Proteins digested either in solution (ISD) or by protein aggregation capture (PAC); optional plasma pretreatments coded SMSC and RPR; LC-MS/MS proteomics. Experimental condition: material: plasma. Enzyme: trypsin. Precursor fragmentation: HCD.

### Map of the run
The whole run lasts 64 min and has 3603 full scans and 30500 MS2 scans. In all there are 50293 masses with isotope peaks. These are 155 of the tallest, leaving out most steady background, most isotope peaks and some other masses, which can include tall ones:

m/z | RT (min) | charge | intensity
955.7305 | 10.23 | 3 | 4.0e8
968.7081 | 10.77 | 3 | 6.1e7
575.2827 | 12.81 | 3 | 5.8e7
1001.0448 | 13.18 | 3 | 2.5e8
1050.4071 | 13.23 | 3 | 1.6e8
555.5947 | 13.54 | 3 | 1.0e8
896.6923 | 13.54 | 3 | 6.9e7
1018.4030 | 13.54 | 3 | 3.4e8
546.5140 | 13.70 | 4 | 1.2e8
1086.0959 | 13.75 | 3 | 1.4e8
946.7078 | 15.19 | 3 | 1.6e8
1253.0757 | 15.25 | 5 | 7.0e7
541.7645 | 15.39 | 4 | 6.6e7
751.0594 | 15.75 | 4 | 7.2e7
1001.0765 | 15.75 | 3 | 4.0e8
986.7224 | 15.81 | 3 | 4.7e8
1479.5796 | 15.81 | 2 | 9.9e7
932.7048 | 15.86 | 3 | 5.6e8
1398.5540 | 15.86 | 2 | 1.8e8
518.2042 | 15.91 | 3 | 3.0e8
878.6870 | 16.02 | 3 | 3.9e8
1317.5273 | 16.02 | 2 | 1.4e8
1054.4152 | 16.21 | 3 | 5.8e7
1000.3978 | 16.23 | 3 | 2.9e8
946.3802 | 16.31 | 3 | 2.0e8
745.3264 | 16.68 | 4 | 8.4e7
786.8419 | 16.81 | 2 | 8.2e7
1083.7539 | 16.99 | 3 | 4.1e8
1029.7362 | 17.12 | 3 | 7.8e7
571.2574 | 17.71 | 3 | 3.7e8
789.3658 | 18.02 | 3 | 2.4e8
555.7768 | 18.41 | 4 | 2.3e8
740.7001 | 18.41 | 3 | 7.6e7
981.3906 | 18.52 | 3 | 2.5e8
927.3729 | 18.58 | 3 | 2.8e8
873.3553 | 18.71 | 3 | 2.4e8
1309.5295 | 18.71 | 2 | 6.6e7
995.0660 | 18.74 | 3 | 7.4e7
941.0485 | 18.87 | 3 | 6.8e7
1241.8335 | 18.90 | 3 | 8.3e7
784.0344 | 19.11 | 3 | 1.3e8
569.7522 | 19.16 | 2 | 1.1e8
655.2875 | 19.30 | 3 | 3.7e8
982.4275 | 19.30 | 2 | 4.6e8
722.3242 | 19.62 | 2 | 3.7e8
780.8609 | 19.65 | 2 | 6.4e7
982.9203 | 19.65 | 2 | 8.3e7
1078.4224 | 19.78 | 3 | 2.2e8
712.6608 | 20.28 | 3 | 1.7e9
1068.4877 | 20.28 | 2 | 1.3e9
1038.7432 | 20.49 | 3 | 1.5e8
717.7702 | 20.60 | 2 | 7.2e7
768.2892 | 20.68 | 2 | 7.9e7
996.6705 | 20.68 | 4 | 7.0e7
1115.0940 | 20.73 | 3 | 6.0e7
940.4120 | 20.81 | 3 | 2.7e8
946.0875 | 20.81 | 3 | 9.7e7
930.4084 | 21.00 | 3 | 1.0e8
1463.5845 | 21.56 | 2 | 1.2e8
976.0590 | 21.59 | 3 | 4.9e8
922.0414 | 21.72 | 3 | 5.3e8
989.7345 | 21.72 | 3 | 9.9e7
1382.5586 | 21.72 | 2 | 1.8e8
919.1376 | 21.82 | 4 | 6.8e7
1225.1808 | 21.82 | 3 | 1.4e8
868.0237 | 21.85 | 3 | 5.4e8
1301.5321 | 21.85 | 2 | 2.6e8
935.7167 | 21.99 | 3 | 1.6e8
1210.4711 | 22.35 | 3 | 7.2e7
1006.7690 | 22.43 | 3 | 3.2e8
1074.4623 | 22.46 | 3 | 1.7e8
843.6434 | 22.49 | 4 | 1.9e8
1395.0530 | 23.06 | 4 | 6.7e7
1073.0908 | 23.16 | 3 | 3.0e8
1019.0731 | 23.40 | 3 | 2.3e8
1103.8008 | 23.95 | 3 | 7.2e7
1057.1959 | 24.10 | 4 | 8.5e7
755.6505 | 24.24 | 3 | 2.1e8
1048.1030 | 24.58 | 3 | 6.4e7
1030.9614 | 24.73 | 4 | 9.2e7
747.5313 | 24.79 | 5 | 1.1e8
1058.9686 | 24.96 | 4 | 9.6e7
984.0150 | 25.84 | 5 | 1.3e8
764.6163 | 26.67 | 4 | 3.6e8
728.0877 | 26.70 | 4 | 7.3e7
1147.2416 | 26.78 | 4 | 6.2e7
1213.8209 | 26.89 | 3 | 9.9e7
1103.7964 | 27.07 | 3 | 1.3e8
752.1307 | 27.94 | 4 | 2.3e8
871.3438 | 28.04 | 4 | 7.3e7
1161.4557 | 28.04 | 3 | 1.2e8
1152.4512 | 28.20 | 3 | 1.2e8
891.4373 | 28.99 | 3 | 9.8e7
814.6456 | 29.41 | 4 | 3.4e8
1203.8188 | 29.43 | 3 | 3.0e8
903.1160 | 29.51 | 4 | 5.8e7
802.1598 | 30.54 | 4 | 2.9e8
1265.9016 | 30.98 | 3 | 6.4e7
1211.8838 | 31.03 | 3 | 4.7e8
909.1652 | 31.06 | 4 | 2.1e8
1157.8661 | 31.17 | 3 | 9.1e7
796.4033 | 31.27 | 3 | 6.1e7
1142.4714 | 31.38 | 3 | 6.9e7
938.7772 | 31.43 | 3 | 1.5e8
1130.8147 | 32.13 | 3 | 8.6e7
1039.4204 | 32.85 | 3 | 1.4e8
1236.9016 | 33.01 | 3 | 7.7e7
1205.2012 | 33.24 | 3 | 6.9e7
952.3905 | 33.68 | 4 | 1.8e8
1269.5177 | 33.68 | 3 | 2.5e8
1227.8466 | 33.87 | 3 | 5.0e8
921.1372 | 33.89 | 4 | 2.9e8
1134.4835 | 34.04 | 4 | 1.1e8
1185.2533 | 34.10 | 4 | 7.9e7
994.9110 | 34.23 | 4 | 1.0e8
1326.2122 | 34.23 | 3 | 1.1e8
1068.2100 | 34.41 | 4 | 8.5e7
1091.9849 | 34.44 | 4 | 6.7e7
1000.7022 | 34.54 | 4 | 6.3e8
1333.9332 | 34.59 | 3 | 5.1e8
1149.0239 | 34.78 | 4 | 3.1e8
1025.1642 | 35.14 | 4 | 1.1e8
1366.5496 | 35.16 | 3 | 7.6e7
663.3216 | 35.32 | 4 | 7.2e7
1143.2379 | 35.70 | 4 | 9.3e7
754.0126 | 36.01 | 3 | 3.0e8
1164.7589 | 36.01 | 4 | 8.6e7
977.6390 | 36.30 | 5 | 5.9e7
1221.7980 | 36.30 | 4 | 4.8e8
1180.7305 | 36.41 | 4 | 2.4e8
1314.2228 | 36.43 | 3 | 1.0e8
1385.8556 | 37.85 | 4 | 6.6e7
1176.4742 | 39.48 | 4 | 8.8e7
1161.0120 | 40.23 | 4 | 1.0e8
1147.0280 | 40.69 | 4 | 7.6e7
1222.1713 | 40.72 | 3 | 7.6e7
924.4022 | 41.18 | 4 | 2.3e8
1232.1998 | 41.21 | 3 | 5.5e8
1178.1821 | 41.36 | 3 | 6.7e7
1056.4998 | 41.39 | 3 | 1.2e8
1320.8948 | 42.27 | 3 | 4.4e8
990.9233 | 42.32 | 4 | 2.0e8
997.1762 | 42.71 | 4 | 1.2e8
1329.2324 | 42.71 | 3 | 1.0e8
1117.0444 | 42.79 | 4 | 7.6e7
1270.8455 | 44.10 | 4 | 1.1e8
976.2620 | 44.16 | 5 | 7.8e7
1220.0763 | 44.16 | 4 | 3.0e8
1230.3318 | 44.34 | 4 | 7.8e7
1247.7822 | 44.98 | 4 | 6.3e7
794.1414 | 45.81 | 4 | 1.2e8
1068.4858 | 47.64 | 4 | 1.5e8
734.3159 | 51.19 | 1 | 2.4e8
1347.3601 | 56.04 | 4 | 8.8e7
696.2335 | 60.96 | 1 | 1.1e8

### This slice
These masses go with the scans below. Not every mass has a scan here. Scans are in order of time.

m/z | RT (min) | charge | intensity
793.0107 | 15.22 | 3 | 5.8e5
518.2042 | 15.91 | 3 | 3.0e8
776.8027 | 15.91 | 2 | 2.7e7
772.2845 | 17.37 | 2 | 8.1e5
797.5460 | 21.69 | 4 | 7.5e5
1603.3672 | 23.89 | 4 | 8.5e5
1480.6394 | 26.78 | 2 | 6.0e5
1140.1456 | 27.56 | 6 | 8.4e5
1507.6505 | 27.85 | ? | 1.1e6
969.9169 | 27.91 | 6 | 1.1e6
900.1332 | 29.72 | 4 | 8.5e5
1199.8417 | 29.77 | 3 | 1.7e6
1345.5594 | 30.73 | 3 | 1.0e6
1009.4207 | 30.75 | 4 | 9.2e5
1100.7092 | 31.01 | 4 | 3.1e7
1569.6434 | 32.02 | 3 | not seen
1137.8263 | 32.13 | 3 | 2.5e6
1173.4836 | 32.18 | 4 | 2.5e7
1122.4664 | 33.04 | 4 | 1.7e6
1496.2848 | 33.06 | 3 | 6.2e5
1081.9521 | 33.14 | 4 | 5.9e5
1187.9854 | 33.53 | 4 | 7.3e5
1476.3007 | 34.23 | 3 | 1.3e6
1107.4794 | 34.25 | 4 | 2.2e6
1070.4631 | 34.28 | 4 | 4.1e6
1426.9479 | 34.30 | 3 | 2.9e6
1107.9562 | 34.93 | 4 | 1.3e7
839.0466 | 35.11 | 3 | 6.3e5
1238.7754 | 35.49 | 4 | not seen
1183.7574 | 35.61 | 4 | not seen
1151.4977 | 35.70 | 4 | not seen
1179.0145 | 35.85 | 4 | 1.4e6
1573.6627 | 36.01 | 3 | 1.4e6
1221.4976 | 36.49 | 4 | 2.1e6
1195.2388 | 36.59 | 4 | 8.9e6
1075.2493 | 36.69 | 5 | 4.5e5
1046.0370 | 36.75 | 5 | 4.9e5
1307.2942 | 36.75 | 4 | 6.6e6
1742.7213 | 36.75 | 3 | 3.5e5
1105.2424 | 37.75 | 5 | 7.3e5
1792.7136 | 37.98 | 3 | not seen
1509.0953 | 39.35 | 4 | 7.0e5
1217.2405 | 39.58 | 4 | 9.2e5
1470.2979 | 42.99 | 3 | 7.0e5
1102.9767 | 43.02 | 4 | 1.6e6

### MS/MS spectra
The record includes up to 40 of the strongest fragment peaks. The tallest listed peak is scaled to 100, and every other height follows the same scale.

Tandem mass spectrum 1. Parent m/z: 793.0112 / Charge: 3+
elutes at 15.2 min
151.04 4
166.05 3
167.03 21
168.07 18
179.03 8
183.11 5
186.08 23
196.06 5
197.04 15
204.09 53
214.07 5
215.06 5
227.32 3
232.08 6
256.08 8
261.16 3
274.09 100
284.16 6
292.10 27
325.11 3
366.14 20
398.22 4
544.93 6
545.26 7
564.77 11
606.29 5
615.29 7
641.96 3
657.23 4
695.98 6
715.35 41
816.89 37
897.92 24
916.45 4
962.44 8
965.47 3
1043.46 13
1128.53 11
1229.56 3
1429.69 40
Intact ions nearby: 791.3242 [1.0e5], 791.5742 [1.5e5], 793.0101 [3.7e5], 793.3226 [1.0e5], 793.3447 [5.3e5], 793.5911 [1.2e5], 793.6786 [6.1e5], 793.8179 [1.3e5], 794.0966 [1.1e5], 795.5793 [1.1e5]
Fragment matches:
261.16	y2
398.22	y3
916.45	y8
1128.53	y10
564.77	y10(2+)
1229.56	y11
606.29	y11-18(2+)
183.11	b2-18
284.16	b3-18
168.07	HexNAc-2H2O
186.08	HexNAc-H2O
204.09	HexNAc
274.09	NeuAc-H2O
292.10	NeuAc
366.14	HexHexNAc
544.93	Y1(3+)
657.23	HexHexNAcNeuAc
715.35	Y0(2+)
816.89	Y1(2+)
1429.69	Y0
545.26	Y1(3+) 13C
Best hit: VTTPDTSTTQHNK and O-linked sugar of composition HexNAc1Hex1NeuAc2 (+947.323 Da), position not fixed by the fragments
Assignment confidence: 90%
Also possible: n/a

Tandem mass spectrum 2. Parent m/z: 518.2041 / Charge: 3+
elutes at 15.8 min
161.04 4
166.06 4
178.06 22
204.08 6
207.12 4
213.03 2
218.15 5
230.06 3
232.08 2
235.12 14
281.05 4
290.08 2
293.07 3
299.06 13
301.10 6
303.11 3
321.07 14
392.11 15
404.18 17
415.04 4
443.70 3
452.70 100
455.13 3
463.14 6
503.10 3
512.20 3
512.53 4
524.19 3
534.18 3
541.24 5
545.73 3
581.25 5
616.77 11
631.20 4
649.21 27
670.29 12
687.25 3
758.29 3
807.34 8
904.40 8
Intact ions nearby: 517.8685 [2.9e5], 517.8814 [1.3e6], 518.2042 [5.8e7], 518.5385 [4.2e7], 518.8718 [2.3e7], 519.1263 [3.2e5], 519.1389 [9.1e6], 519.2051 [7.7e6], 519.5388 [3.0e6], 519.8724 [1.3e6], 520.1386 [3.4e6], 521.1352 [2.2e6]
Fragment matches:
218.15	y2
541.24	y4
670.29	y5
807.34	y6
404.18	y6(2+)
904.40	y7
452.70	y7(2+)
545.73	y9(2+)
581.25	y10(2+)
616.77	y11(2+)
321.07	b2
392.11	b3
463.14	b4
534.18	b5
649.21	b6
443.70	y7-18(2+)
631.20	b6-18
293.07	a2
512.20	p-18(3+)
204.08	internal-C[Carbamidomethyl]A-28
207.12	internal-PH-28
232.08	internal-C[Carbamidomethyl]A
235.12	internal-PH
290.08	internal-EC[Carbamidomethyl]
303.11	internal-C[Carbamidomethyl]AA
524.19	internal-PHEC[Carbamidomethyl]
687.25	internal-PHEC[Carbamidomethyl]Y
758.29	internal-PHEC[Carbamidomethyl]YA
512.53	p-18(3+) 13C
Best hit: C[Carbamidomethyl]C[Carbamidomethyl]AAADPHEC[Carbamidomethyl]YAK
Assignment confidence: 99%
Also possible: n/a

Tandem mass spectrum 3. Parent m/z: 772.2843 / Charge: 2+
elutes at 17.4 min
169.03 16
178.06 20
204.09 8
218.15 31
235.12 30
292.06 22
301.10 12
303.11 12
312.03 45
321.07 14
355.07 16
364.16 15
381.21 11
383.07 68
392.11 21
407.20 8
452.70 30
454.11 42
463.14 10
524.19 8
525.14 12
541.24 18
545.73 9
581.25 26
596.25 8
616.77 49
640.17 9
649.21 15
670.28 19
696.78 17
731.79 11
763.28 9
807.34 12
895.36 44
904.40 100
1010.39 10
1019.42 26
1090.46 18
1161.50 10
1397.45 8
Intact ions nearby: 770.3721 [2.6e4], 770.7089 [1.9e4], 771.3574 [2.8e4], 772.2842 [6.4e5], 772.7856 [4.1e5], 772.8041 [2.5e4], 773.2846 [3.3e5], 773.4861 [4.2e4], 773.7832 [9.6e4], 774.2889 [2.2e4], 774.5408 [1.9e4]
Compared with scan 2, the neutral mass is about 9.04 Da lighter. The peaks in common include scan 2's y4, y5, y6, y7, y7(2+), y9(2+), y10(2+) and y11(2+). Moved by the same mass: that scan's b2 to 312.03, b3 to 383.07, b4 to 454.11, b5 to 525.14, b6 to 640.17.
Fragment matches:
218.15	y2
381.21	y3
541.24	y4
670.28	y5
807.34	y6
904.40	y7
452.70	y7(2+)
1019.42	y8
1090.46	y9
545.73	y9(2+)
1161.50	y10
581.25	y10(2+)
616.77	y11(2+)
312.03	b2
383.07	b3
454.11	b4
525.14	b5
640.17	b6
1397.45	b12
355.07	a3
763.28	p-18(2+)
235.12	internal-PH
364.16	internal-PHE
524.19	internal-PHEC[Carbamidomethyl]
Best hit: C[Carbamidomethyl]C[Trioxidation]AAADPHEC[Carbamidomethyl]YAK
Assignment confidence: 90%
Also possible: n/a

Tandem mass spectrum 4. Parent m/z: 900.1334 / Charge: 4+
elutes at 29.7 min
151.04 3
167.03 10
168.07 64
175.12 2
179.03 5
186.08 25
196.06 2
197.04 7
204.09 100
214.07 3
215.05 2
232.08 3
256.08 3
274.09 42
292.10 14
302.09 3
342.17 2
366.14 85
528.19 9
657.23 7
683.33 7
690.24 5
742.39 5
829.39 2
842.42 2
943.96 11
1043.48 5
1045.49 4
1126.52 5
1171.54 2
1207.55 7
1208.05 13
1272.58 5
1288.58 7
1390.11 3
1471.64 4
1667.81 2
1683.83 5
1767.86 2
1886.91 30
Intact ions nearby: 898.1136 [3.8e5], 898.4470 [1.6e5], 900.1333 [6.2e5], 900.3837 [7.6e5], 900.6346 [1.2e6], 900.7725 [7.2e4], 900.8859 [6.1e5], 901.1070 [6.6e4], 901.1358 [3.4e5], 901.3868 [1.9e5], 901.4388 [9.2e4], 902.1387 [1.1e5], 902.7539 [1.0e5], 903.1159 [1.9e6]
Fragment matches:
175.12	y1
742.39	y5
1043.48	y8
1171.54	y9
1272.58	y10
168.07	HexNAc-2H2O
186.08	HexNAc-H2O
204.09	HexNAc
274.09	NeuAc-H2O
292.10	NeuAc
366.14	HexHexNAc
528.19	Hex2HexNAc
657.23	HexHexNAcNeuAc
842.42	Y0(2+)
943.96	Y1(2+)
1045.49	Y2(2+)
1126.52	Y3(2+)
1207.55	Y4(2+)
1288.58	Y5(2+)
1683.83	Y0
1886.91	Y1
1208.05	Y4(2+) 13C
Best hit: LAN[Glycan:HexNAc4Hex5NeuAc1]LTQGEDQYYLR
Assignment confidence: 90%
Also possible: n/a

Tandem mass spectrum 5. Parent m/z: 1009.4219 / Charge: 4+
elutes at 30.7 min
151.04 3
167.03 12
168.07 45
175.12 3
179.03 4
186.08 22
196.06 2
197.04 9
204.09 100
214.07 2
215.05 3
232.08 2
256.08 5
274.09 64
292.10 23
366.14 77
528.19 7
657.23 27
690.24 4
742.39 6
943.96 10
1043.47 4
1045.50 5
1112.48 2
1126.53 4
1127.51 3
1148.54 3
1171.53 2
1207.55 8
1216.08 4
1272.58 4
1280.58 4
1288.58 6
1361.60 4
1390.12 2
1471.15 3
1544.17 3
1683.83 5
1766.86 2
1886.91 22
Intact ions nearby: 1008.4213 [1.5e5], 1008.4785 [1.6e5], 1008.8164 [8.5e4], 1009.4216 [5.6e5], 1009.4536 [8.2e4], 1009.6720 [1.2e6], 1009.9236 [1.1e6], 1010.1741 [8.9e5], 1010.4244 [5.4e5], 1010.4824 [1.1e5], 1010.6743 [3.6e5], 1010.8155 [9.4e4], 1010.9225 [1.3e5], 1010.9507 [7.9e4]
Fragment matches:
175.12	y1
742.39	y5
1043.47	y8
1171.53	y9
1272.58	y10
168.07	HexNAc-2H2O
186.08	HexNAc-H2O
204.09	HexNAc
274.09	NeuAc-H2O
292.10	NeuAc
366.14	HexHexNAc
528.19	Hex2HexNAc
657.23	HexHexNAcNeuAc
943.96	Y1(2+)
1045.50	Y2(2+)
1126.53	Y3(2+)
1207.55	Y4(2+)
1288.58	Y5(2+)
1683.83	Y0
1886.91	Y1
Best hit: LAN[Glycan:HexNAc4Hex5Fuc1NeuAc2]LTQGEDQYYLR
Assignment confidence: 90%
Also possible: n/a

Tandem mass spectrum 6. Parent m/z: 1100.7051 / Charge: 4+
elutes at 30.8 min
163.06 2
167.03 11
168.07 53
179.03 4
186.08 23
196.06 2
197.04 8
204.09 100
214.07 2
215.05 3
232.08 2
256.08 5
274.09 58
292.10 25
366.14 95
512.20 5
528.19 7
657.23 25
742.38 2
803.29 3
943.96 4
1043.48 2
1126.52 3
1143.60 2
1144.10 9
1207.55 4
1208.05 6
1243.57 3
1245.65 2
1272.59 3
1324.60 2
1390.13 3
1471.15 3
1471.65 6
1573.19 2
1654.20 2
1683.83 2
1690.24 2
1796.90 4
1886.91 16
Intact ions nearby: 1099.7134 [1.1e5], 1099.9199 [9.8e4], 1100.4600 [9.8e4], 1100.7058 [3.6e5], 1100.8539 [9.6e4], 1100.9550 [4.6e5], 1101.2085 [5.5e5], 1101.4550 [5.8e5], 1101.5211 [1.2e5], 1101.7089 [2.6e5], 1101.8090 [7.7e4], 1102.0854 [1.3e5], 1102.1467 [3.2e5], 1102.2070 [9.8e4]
Fragment matches:
742.38	y5
1043.48	y8
1272.59	y10
168.07	HexNAc-2H2O
186.08	HexNAc-H2O
204.09	HexNAc
274.09	NeuAc-H2O
292.10	NeuAc
366.14	HexHexNAc
512.20	HexHexNAcFuc
528.19	Hex2HexNAc
657.23	HexHexNAcNeuAc
943.96	Y1(2+)
1126.52	Y3(2+)
1207.55	Y4(2+)
1683.83	Y0
1886.91	Y1
1208.05	Y4(2+) 13C
Best hit: LAN[Glycan:HexNAc5Hex6Fuc1NeuAc2]LTQGEDQYYLR
Assignment confidence: 90%
Also possible: n/a

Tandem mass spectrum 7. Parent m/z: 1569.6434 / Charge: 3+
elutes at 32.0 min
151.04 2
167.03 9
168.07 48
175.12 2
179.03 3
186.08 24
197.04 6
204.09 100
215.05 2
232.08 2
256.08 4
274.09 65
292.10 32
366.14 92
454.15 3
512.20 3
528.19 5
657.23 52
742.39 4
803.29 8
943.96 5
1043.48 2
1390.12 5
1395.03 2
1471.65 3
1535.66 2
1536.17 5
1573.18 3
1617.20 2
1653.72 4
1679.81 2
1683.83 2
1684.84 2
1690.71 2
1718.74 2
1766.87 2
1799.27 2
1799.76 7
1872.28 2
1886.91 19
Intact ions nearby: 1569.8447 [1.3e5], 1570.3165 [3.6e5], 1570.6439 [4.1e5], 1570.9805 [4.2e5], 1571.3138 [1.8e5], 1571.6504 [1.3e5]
Fragment matches:
175.12	y1
742.39	y5
1043.48	y8
168.07	HexNAc-2H2O
186.08	HexNAc-H2O
204.09	HexNAc
274.09	NeuAc-H2O
292.10	NeuAc
366.14	HexHexNAc
528.19	Hex2HexNAc
657.23	HexHexNAcNeuAc
943.96	Y1(2+)
1683.83	Y0
1886.91	Y1
1684.84	Y0 13C
Best hit: LANLTQGEDQYYLR plus an N-glycan near 3023 Da; its composition is open
Assignment confidence: 90%
Also possible: n/a

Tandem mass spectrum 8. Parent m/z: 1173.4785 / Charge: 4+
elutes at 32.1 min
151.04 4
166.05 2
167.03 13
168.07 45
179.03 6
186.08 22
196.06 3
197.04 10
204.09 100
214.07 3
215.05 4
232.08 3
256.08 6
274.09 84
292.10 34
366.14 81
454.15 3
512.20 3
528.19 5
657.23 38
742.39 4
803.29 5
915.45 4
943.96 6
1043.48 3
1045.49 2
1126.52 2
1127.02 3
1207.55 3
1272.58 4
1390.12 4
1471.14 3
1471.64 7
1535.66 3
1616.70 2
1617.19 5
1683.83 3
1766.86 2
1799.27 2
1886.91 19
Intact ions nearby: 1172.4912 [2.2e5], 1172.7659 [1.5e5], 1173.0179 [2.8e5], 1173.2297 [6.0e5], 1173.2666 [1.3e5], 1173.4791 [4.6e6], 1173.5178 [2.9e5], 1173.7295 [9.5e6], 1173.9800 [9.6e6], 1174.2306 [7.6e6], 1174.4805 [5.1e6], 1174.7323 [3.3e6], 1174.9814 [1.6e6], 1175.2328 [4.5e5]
Fragment matches:
742.39	y5
1043.48	y8
1272.58	y10
168.07	HexNAc-2H2O
186.08	HexNAc-H2O
204.09	HexNAc
274.09	NeuAc-H2O
292.10	NeuAc
366.14	HexHexNAc
512.20	HexHexNAcFuc
528.19	Hex2HexNAc
657.23	HexHexNAcNeuAc
943.96	Y1(2+)
1045.49	Y2(2+)
1126.52	Y3(2+)
1207.55	Y4(2+)
1683.83	Y0
1886.91	Y1
1127.02	Y3(2+) 13C
Best hit: LAN[Glycan:HexNAc5Hex6Fuc1NeuAc3]LTQGEDQYYLR
Assignment confidence: 90%
Also possible: n/a

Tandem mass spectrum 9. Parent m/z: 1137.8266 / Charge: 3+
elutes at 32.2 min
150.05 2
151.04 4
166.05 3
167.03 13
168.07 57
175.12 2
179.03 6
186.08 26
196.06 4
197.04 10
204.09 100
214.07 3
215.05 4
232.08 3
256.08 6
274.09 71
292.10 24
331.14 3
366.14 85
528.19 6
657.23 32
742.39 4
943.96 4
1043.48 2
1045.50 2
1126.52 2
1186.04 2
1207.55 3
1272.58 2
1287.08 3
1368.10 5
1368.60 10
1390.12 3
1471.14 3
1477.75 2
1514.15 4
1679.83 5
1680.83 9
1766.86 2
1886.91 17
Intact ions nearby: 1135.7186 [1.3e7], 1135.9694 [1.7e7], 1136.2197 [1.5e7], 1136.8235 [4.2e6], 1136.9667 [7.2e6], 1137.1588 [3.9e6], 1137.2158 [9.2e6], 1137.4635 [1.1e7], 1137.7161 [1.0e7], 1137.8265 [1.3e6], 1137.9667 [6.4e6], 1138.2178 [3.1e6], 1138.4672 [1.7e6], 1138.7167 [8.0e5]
Fragment matches:
175.12	y1
742.39	y5
1043.48	y8
1272.58	y10
168.07	HexNAc-2H2O
186.08	HexNAc-H2O
204.09	HexNAc
366.14	HexHexNAc
528.19	Hex2HexNAc
943.96	Y1(2+)
1045.50	Y2(2+)
1126.52	Y3(2+)
1207.55	Y4(2+)
1886.91	Y1
Best hit: LANLTQGEDQYYLR plus an N-glycan near 1728 Da; its composition is open
Assignment confidence: 90%
Also possible: n/a

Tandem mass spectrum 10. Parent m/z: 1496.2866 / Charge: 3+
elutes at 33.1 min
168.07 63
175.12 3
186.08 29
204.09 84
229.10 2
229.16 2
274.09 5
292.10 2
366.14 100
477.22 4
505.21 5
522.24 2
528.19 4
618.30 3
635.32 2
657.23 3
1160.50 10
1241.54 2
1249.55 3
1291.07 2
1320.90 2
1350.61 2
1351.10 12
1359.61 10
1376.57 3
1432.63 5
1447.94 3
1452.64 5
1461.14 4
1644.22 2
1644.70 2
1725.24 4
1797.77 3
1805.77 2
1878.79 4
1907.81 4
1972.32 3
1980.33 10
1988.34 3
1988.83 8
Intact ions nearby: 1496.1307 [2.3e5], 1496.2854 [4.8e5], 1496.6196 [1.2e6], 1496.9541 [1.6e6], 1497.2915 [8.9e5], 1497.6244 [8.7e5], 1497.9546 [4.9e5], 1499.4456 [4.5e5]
Fragment matches:
175.12	y1
1160.50	y9
1376.57	y11
522.24	b4
635.32	b5
505.21	b4-17
618.30	b5-17
168.07	HexNAc-2H2O
186.08	HexNAc-H2O
204.09	HexNAc
366.14	HexHexNAc
528.19	Hex2HexNAc
1359.61	Y1(2+)
1432.63	Y1+Fuc(2+)
1461.14	Y2(2+)
Best hit: QQQHLFGSNVTDC[Carbamidomethyl]SGNFC[Carbamidomethyl]LFR, glycosylated (about 1972 Da of glycan, composition uncertain)
Assignment confidence: 90%
Also possible: n/a

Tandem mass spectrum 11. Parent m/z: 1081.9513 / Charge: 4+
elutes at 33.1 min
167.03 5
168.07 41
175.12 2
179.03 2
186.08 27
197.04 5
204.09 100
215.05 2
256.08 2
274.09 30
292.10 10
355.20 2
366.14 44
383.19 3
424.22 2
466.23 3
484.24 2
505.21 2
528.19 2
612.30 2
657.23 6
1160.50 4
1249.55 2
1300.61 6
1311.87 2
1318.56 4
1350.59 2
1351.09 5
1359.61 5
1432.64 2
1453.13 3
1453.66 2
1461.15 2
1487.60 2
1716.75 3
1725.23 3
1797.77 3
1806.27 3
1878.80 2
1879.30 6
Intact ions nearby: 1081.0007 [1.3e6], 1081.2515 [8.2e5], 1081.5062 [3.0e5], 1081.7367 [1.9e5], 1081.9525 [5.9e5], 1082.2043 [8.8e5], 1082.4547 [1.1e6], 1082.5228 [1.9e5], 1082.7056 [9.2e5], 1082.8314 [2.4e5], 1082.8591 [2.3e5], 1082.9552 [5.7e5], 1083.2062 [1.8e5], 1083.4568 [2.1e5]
Fragment matches: no assignments
Best hit: no reliable match

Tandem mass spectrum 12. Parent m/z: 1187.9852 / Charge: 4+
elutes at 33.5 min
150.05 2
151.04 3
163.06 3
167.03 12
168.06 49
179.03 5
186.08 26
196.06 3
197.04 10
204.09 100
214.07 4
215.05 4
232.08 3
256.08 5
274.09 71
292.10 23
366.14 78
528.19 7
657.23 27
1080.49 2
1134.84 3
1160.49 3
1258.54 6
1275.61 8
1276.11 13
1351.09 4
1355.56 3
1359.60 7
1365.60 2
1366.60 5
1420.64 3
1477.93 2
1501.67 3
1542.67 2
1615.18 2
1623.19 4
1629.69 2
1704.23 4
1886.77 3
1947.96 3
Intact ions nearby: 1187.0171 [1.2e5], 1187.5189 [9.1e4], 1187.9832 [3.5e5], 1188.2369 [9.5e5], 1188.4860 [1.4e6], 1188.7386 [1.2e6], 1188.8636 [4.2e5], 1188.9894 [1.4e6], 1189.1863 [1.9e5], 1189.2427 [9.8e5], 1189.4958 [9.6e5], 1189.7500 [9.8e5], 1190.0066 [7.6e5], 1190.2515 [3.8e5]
Fragment matches: no assignments
Best hit: none found

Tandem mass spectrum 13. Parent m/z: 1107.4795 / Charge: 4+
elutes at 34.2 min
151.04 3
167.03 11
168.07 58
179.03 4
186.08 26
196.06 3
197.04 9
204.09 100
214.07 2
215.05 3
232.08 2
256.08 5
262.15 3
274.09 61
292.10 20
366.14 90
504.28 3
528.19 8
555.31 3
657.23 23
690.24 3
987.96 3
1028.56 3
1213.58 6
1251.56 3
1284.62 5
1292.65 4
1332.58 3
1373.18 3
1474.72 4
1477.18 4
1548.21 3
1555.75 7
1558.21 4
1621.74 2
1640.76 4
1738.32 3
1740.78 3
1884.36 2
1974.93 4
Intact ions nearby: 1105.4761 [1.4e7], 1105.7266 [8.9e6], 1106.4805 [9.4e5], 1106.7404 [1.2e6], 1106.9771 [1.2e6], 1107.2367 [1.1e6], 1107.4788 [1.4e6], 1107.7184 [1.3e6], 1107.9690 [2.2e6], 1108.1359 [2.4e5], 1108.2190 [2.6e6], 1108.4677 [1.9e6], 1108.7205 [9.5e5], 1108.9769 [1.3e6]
Fragment matches: no assignments
Best hit: none found

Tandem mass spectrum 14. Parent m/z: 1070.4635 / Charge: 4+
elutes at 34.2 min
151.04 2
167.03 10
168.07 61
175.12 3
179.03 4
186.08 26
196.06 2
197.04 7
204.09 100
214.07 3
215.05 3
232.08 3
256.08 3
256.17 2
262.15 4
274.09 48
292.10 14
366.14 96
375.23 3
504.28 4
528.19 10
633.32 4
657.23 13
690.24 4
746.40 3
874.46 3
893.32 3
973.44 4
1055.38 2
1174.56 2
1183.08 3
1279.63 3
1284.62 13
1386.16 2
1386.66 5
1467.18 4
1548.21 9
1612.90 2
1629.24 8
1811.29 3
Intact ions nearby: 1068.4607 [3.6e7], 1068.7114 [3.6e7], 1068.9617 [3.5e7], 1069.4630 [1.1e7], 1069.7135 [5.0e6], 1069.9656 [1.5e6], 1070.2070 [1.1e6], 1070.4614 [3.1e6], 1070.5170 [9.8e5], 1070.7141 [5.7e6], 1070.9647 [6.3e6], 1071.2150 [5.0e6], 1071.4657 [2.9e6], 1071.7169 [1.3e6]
Fragment matches:
175.12	y1
262.15	y2
375.23	y3
504.28	y4
633.32	y5
746.40	y6
874.46	y7
1279.63	y11
256.17	b3
168.07	HexNAc-2H2O
186.08	HexNAc-H2O
204.09	HexNAc
274.09	NeuAc-H2O
292.10	NeuAc
366.14	HexHexNAc
528.19	Hex2HexNAc
657.23	HexHexNAcNeuAc
1183.08	Y0(2+)
1284.62	Y1(2+)
1386.16	Y2(2+)
1467.18	Y3(2+)
1548.21	Y4(2+)
1629.24	Y5(2+)
1386.66	Y2(2+) 13C
Best hit: AALAAFNAQNN[Glycan:HexNAc4Hex5NeuAc1]GSNFQLEEISR
Assignment confidence: 90%
Also possible: n/a

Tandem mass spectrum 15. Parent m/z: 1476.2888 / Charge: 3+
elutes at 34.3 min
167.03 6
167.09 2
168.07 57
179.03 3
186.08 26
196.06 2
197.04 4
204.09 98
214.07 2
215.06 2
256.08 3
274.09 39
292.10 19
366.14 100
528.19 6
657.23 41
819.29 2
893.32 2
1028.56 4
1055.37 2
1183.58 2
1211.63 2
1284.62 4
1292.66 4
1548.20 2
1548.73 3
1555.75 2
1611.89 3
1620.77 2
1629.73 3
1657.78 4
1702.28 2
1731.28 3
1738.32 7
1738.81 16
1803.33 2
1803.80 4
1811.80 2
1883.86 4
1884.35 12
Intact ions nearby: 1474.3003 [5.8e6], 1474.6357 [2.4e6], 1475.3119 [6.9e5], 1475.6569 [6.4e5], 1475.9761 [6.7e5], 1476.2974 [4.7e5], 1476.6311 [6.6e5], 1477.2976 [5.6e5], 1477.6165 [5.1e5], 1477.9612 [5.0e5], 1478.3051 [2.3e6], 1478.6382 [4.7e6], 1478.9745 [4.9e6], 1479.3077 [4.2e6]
Fragment matches: no assignments
Best hit: unknown

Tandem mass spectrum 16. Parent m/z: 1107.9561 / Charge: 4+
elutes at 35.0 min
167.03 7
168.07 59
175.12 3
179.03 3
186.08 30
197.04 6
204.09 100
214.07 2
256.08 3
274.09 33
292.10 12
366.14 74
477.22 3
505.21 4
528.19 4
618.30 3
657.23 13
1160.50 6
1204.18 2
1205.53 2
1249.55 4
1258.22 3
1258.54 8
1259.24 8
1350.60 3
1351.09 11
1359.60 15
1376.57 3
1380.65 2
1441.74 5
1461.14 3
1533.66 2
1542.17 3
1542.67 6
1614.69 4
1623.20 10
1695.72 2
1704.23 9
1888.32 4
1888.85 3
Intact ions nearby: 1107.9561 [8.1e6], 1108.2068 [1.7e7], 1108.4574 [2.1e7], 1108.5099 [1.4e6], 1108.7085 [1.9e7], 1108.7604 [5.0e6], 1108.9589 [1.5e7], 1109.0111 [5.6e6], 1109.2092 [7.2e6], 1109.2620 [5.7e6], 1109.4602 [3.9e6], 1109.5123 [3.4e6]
Fragment matches: no assignments
Best hit: unknown

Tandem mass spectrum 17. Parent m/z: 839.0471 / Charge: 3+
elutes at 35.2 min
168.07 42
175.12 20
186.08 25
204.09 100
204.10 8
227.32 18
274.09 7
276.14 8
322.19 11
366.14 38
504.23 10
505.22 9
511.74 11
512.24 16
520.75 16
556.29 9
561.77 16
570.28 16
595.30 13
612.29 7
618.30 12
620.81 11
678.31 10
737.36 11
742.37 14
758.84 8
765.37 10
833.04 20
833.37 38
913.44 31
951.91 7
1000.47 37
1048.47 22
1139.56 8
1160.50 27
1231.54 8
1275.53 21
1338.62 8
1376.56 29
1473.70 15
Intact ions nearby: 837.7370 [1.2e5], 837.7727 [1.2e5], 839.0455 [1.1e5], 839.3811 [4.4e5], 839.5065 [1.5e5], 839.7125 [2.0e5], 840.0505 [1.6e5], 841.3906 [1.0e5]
Fragment matches:
175.12	y1
322.19	y2
595.30	y4
742.37	y5
913.44	y7
1000.47	y8
1160.50	y9
1275.53	y10
1376.56	y11
520.75	b9(2+)
1139.56	b10
570.28	b10(2+)
620.81	b11(2+)
678.31	b12(2+)
504.23	b4-18
505.22	b4-17
618.30	b5-17
765.37	b6-17
511.74	b9-18(2+)
512.24	b9-17(2+)
561.77	b10-17(2+)
612.29	b11-17(2+)
1338.62	b12-17
951.91	b17-18(2+)
833.04	p-18(3+)
833.37	p-17(3+)
Best hit: QQQHLFGSNVTDC[Carbamidomethyl]SGNFC[Carbamidomethyl]LFR
Assignment confidence: 99%
Also possible: n/a

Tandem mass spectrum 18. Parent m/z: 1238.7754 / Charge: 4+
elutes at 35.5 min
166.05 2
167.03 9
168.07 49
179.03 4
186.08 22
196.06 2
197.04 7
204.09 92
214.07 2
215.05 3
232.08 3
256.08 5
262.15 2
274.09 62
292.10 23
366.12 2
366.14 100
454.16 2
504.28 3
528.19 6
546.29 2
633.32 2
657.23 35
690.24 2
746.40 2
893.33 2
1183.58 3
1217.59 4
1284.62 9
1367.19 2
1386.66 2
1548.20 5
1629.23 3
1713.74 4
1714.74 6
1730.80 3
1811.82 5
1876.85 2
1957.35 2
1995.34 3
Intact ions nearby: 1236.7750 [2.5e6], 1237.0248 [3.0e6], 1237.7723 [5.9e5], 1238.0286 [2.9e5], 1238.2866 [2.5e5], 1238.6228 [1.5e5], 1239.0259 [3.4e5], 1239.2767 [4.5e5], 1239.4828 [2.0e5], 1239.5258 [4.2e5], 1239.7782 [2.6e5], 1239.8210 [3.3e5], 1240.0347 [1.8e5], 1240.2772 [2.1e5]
Fragment matches: no assignments
Best hit: no peptide assigned

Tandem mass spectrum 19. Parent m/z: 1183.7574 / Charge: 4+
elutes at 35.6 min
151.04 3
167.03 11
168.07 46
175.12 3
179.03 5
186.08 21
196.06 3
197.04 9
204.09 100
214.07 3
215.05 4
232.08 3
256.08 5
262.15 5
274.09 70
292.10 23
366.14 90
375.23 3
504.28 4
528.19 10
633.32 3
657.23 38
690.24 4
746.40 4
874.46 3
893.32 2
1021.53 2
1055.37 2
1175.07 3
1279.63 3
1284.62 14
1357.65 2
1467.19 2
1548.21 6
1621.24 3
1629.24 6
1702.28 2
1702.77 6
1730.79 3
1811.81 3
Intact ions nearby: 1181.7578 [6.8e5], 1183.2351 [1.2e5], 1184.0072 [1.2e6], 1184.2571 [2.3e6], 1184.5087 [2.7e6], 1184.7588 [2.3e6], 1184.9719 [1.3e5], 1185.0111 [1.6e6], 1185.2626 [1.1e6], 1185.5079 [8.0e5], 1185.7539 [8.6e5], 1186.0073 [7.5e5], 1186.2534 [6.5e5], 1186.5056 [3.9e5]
Fragment matches:
175.12	y1
262.15	y2
375.23	y3
504.28	y4
633.32	y5
746.40	y6
874.46	y7
1021.53	y8
1279.63	y11
168.07	HexNAc-2H2O
186.08	HexNAc-H2O
204.09	HexNAc
274.09	NeuAc-H2O
292.10	NeuAc
366.14	HexHexNAc
528.19	Hex2HexNAc
657.23	HexHexNAcNeuAc
1284.62	Y1(2+)
1467.19	Y3(2+)
1548.21	Y4(2+)
1629.24	Y5(2+)
Best hit: AALAAFNAQNNGSNFQLEEISR, glycosylated (about 2367 Da of glycan, composition uncertain)
Assignment confidence: 90%
Also possible: n/a

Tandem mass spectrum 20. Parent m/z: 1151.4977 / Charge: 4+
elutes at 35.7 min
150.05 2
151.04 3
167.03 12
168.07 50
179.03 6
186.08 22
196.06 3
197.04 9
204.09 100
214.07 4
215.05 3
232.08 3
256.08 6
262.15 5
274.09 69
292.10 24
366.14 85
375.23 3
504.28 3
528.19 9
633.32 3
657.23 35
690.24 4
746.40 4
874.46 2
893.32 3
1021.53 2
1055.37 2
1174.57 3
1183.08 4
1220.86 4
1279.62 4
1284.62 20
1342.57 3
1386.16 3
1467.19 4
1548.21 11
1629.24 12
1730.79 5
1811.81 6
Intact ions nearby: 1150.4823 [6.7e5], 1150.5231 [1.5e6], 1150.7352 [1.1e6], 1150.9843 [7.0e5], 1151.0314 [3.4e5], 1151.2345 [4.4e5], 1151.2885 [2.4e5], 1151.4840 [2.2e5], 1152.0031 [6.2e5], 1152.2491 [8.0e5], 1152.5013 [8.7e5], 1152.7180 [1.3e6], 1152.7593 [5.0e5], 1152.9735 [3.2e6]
Fragment matches:
262.15	y2
375.23	y3
504.28	y4
633.32	y5
746.40	y6
874.46	y7
1021.53	y8
1279.62	y11
168.07	HexNAc-2H2O
186.08	HexNAc-H2O
204.09	HexNAc
274.09	NeuAc-H2O
292.10	NeuAc
366.14	HexHexNAc
528.19	Hex2HexNAc
657.23	HexHexNAcNeuAc
1183.08	Y0(2+)
1284.62	Y1(2+)
1386.16	Y2(2+)
1467.19	Y3(2+)
1548.21	Y4(2+)
1629.24	Y5(2+)
Best hit: AALAAFNAQNNGSNFQLEEISR, glycosylated (about 2238 Da of glycan, composition uncertain)
Assignment confidence: 90%
Also possible: n/a

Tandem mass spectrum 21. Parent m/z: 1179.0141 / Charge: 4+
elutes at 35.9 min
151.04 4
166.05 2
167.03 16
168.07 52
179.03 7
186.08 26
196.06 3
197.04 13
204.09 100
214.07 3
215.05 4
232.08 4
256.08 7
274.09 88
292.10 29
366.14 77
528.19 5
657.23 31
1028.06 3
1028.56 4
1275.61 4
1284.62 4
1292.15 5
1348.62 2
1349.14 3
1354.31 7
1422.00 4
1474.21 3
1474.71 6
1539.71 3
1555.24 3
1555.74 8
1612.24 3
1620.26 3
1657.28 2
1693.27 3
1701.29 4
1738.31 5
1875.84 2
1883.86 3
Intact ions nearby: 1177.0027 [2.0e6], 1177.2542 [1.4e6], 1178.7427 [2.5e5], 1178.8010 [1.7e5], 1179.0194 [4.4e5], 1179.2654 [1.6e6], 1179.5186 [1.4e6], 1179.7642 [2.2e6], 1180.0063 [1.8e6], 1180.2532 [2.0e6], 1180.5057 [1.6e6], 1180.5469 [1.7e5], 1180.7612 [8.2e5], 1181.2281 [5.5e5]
Fragment matches: no assignments
Best hit: unassigned

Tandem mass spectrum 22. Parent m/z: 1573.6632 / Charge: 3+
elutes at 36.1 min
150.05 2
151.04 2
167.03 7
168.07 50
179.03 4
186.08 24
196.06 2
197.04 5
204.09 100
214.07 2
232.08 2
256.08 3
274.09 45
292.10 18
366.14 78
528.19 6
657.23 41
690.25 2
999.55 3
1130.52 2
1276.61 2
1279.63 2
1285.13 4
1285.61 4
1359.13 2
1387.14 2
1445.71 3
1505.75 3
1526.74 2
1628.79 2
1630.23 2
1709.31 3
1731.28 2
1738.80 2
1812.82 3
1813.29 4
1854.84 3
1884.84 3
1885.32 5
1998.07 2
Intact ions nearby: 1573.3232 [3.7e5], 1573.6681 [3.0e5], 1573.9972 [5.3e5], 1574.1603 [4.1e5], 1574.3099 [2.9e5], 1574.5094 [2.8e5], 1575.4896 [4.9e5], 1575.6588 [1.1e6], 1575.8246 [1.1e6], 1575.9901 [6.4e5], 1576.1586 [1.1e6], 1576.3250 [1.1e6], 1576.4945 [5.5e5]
Fragment matches: no assignments
Best hit: unidentified

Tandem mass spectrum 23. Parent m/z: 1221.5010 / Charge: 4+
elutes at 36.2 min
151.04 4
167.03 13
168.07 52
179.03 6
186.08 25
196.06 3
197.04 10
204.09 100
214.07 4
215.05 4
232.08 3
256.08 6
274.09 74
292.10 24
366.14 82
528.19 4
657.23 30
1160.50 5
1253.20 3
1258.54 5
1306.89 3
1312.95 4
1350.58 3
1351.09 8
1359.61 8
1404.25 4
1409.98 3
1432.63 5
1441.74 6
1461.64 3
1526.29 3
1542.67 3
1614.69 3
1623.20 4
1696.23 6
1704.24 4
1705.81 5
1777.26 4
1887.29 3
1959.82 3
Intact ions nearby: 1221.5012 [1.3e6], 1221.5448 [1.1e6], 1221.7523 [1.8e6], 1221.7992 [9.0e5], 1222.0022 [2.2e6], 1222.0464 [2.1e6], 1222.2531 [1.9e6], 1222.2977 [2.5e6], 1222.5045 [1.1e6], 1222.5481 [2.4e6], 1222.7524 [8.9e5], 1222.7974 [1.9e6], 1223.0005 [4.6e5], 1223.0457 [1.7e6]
Fragment matches: no assignments
Best hit: no peptide assigned

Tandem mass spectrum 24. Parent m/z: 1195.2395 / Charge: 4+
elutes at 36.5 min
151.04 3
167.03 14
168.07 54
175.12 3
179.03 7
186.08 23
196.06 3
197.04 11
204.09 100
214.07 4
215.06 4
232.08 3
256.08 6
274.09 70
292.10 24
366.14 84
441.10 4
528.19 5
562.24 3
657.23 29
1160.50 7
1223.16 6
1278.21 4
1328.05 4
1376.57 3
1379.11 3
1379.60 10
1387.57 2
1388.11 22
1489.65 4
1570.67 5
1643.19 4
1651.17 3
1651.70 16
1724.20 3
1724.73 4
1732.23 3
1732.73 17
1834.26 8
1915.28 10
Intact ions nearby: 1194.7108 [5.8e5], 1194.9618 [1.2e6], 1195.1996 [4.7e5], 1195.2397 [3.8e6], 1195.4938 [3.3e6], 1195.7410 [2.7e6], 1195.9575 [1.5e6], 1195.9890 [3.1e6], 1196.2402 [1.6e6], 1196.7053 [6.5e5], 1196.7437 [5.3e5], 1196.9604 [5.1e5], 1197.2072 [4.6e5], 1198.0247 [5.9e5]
Fragment matches: no assignments
Best hit: no reliable match

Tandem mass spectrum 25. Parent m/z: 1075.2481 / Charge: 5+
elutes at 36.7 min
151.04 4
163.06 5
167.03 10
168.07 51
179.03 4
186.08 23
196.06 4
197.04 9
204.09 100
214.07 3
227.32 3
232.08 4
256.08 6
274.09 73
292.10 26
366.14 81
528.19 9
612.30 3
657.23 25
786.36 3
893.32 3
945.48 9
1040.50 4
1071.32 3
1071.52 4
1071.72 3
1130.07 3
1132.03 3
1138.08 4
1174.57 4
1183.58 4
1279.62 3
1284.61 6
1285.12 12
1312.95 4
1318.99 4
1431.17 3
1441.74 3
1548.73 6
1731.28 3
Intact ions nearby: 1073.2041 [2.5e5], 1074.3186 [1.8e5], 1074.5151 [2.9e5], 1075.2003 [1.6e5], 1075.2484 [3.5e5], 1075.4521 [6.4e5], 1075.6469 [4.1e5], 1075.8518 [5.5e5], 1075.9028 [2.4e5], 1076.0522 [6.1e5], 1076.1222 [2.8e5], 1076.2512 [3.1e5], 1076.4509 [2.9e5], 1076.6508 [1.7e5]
Fragment matches: no assignments
Best hit: no confident match

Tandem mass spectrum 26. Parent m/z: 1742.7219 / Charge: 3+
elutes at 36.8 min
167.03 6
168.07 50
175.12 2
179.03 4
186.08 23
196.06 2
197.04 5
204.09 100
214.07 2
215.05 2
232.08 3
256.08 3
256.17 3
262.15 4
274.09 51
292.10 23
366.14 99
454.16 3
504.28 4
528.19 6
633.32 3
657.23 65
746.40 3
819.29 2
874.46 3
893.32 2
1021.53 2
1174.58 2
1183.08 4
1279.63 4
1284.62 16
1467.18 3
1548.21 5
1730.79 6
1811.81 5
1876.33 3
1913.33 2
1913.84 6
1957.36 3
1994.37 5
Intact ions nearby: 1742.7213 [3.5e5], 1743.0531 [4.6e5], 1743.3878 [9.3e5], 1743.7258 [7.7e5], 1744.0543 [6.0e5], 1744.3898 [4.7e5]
Fragment matches:
175.12	y1
262.15	y2
504.28	y4
633.32	y5
746.40	y6
874.46	y7
1021.53	y8
1279.63	y11
256.17	b3
168.07	HexNAc-2H2O
186.08	HexNAc-H2O
204.09	HexNAc
274.09	NeuAc-H2O
292.10	NeuAc
366.14	HexHexNAc
528.19	Hex2HexNAc
657.23	HexHexNAcNeuAc
1183.08	Y0(2+)
1284.62	Y1(2+)
1467.18	Y3(2+)
1548.21	Y4(2+)
Best hit: AALAAFNAQNN[Glycan:HexNAc5Hex6NeuAc3]GSNFQLEEISR
Assignment confidence: 90%
Also possible: n/a

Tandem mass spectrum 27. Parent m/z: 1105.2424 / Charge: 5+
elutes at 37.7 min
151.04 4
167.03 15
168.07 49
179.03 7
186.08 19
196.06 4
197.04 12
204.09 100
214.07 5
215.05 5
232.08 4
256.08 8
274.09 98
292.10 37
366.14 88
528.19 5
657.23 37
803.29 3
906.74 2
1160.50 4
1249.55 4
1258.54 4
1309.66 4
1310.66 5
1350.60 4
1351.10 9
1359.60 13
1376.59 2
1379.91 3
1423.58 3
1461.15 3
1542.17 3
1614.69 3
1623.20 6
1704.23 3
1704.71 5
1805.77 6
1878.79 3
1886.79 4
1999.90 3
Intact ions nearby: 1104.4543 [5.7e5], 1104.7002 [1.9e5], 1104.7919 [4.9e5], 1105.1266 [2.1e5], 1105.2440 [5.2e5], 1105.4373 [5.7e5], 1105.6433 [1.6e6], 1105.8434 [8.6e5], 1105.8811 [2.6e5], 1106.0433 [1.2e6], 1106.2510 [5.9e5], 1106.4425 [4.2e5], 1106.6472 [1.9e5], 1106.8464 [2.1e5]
Fragment matches: no assignments
Best hit: not identified

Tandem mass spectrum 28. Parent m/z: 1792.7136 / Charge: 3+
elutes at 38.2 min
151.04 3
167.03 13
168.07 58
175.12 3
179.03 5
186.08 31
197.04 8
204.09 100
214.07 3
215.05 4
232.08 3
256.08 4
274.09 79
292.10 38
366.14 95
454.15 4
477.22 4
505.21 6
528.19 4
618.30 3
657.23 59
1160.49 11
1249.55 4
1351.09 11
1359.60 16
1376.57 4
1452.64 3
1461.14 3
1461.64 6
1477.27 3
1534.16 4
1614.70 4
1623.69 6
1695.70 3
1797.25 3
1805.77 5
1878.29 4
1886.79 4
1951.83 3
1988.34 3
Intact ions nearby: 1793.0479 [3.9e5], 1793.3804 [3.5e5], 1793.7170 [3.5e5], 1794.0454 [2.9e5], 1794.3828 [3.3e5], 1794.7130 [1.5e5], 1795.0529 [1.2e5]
Fragment matches: no assignments
Best hit: no reliable match

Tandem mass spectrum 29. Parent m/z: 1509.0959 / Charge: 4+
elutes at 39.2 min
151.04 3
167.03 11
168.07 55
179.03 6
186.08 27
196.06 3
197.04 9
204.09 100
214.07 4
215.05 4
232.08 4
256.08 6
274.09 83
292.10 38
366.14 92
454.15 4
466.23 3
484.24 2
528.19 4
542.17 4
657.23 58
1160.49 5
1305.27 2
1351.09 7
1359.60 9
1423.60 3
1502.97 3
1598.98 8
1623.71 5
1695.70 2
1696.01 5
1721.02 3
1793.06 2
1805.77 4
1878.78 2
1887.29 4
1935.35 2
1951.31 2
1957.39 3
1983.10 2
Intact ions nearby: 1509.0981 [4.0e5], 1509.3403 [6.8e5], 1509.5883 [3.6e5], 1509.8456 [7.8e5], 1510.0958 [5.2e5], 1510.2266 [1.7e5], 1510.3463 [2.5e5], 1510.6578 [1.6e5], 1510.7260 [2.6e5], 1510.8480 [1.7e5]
Fragment matches: no assignments
Best hit: not identified

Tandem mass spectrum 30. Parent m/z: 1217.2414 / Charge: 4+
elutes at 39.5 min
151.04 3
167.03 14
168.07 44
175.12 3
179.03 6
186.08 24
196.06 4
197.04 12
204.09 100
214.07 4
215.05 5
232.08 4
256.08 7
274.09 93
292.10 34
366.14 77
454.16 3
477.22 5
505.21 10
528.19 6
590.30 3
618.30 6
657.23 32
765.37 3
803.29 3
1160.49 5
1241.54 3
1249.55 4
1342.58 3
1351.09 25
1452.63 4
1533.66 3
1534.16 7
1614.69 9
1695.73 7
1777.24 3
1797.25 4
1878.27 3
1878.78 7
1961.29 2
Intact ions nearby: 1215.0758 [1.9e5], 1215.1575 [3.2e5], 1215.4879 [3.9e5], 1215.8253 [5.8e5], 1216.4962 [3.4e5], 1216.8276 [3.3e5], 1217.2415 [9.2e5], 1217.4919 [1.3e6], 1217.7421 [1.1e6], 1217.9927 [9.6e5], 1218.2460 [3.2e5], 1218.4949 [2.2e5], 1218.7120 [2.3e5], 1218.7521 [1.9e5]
Fragment matches: no assignments
Best hit: not identified

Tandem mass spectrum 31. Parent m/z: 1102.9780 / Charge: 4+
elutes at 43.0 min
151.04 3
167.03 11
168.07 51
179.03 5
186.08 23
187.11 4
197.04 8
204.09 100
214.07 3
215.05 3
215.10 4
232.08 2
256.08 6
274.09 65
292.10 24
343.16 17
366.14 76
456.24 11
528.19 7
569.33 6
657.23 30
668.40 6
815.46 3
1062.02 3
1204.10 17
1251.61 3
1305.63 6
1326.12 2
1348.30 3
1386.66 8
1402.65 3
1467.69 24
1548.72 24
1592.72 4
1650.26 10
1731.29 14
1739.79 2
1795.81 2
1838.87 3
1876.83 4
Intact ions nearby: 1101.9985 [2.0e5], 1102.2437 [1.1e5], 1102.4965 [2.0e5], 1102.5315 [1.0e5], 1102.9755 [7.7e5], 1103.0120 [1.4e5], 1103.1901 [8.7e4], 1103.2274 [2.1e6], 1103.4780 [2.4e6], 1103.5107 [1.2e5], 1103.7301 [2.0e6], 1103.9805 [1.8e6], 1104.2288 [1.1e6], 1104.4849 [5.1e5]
Fragment matches:
215.10	b2
343.16	b3
456.24	b4
569.33	b5
668.40	b6
815.46	b7
187.11	a2
168.07	HexNAc-2H2O
186.08	HexNAc-H2O
204.09	HexNAc
274.09	NeuAc-H2O
292.10	NeuAc
366.14	HexHexNAc
528.19	Hex2HexNAc
657.23	HexHexNAcNeuAc
1204.10	Y1(2+)
1305.63	Y2(2+)
1386.66	Y3(2+)
1467.69	Y4(2+)
1548.72	Y5(2+)
Best hit: DVQIIVFPEDGIHGFN[Glycan:HexNAc4Hex5NeuAc2]FTR
Assignment confidence: 90%
Also possible: n/a

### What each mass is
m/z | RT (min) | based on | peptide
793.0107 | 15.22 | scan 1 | VTTPDTSTTQHNK with O-linked sugar of composition HexNAc1Hex1NeuAc2 (+947.323 Da); the site is not settled
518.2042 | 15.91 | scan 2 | C[Carbamidomethyl]C[Carbamidomethyl]AAADPHEC[Carbamidomethyl]YAK
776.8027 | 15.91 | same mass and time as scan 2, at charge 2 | C[Carbamidomethyl]C[Carbamidomethyl]AAADPHEC[Carbamidomethyl]YAK
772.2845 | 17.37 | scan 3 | C[Carbamidomethyl]C[Trioxidation]AAADPHEC[Carbamidomethyl]YAK
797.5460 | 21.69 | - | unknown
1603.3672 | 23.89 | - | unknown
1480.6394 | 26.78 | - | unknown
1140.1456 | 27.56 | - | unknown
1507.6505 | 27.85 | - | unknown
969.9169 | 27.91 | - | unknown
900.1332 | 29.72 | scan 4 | LAN[Glycan:HexNAc4Hex5NeuAc1]LTQGEDQYYLR
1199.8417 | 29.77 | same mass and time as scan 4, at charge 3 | LAN[Glycan:HexNAc4Hex5NeuAc1]LTQGEDQYYLR
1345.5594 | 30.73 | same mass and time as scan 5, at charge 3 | LAN[Glycan:HexNAc4Hex5Fuc1NeuAc2]LTQGEDQYYLR
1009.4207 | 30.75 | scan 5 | LAN[Glycan:HexNAc4Hex5Fuc1NeuAc2]LTQGEDQYYLR
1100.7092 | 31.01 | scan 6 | LAN[Glycan:HexNAc5Hex6Fuc1NeuAc2]LTQGEDQYYLR
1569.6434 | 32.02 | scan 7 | LANLTQGEDQYYLR with an N-glycan of about 3023 Da, composition not settled
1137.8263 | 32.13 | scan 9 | LANLTQGEDQYYLR with an N-glycan of about 1728 Da, composition not settled
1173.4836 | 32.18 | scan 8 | LAN[Glycan:HexNAc5Hex6Fuc1NeuAc3]LTQGEDQYYLR
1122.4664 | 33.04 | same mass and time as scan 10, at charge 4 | QQQHLFGSNVTDC[Carbamidomethyl]SGNFC[Carbamidomethyl]LFR with an N-glycan of about 1972 Da, composition not settled
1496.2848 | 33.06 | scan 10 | QQQHLFGSNVTDC[Carbamidomethyl]SGNFC[Carbamidomethyl]LFR plus an N-glycan near 1972 Da; its composition is open
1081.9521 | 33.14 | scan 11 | unknown
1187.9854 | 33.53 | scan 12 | unknown
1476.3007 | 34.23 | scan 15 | unknown
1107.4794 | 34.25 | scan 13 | unknown
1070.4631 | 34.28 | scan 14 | AALAAFNAQNN[Glycan:HexNAc4Hex5NeuAc1]GSNFQLEEISR
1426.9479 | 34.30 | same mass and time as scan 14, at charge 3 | AALAAFNAQNN[Glycan:HexNAc4Hex5NeuAc1]GSNFQLEEISR
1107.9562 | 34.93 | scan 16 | unknown
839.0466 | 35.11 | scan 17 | QQQHLFGSNVTDC[Carbamidomethyl]SGNFC[Carbamidomethyl]LFR
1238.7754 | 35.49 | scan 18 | unknown
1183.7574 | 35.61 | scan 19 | AALAAFNAQNNGSNFQLEEISR with an N-glycan of about 2367 Da, composition not settled
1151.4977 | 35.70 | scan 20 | AALAAFNAQNNGSNFQLEEISR plus an N-glycan near 2238 Da; its composition is open
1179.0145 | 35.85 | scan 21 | unknown
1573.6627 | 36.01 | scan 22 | unknown
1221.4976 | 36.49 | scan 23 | unknown
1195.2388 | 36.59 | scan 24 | unknown
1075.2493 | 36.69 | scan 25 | unknown
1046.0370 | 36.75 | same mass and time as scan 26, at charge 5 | AALAAFNAQNN[Glycan:HexNAc5Hex6NeuAc3]GSNFQLEEISR
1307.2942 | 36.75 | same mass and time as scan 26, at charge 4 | AALAAFNAQNN[Glycan:HexNAc5Hex6NeuAc3]GSNFQLEEISR
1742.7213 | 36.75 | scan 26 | AALAAFNAQNN[Glycan:HexNAc5Hex6NeuAc3]GSNFQLEEISR
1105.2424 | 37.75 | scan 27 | unknown
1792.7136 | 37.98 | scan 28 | unknown
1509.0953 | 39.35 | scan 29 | unknown
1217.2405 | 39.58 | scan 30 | unknown
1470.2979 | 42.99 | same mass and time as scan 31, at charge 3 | DVQIIVFPEDGIHGFN[Glycan:HexNAc4Hex5NeuAc2]FTR
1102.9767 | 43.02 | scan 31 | DVQIIVFPEDGIHGFN[Glycan:HexNAc4Hex5NeuAc2]FTR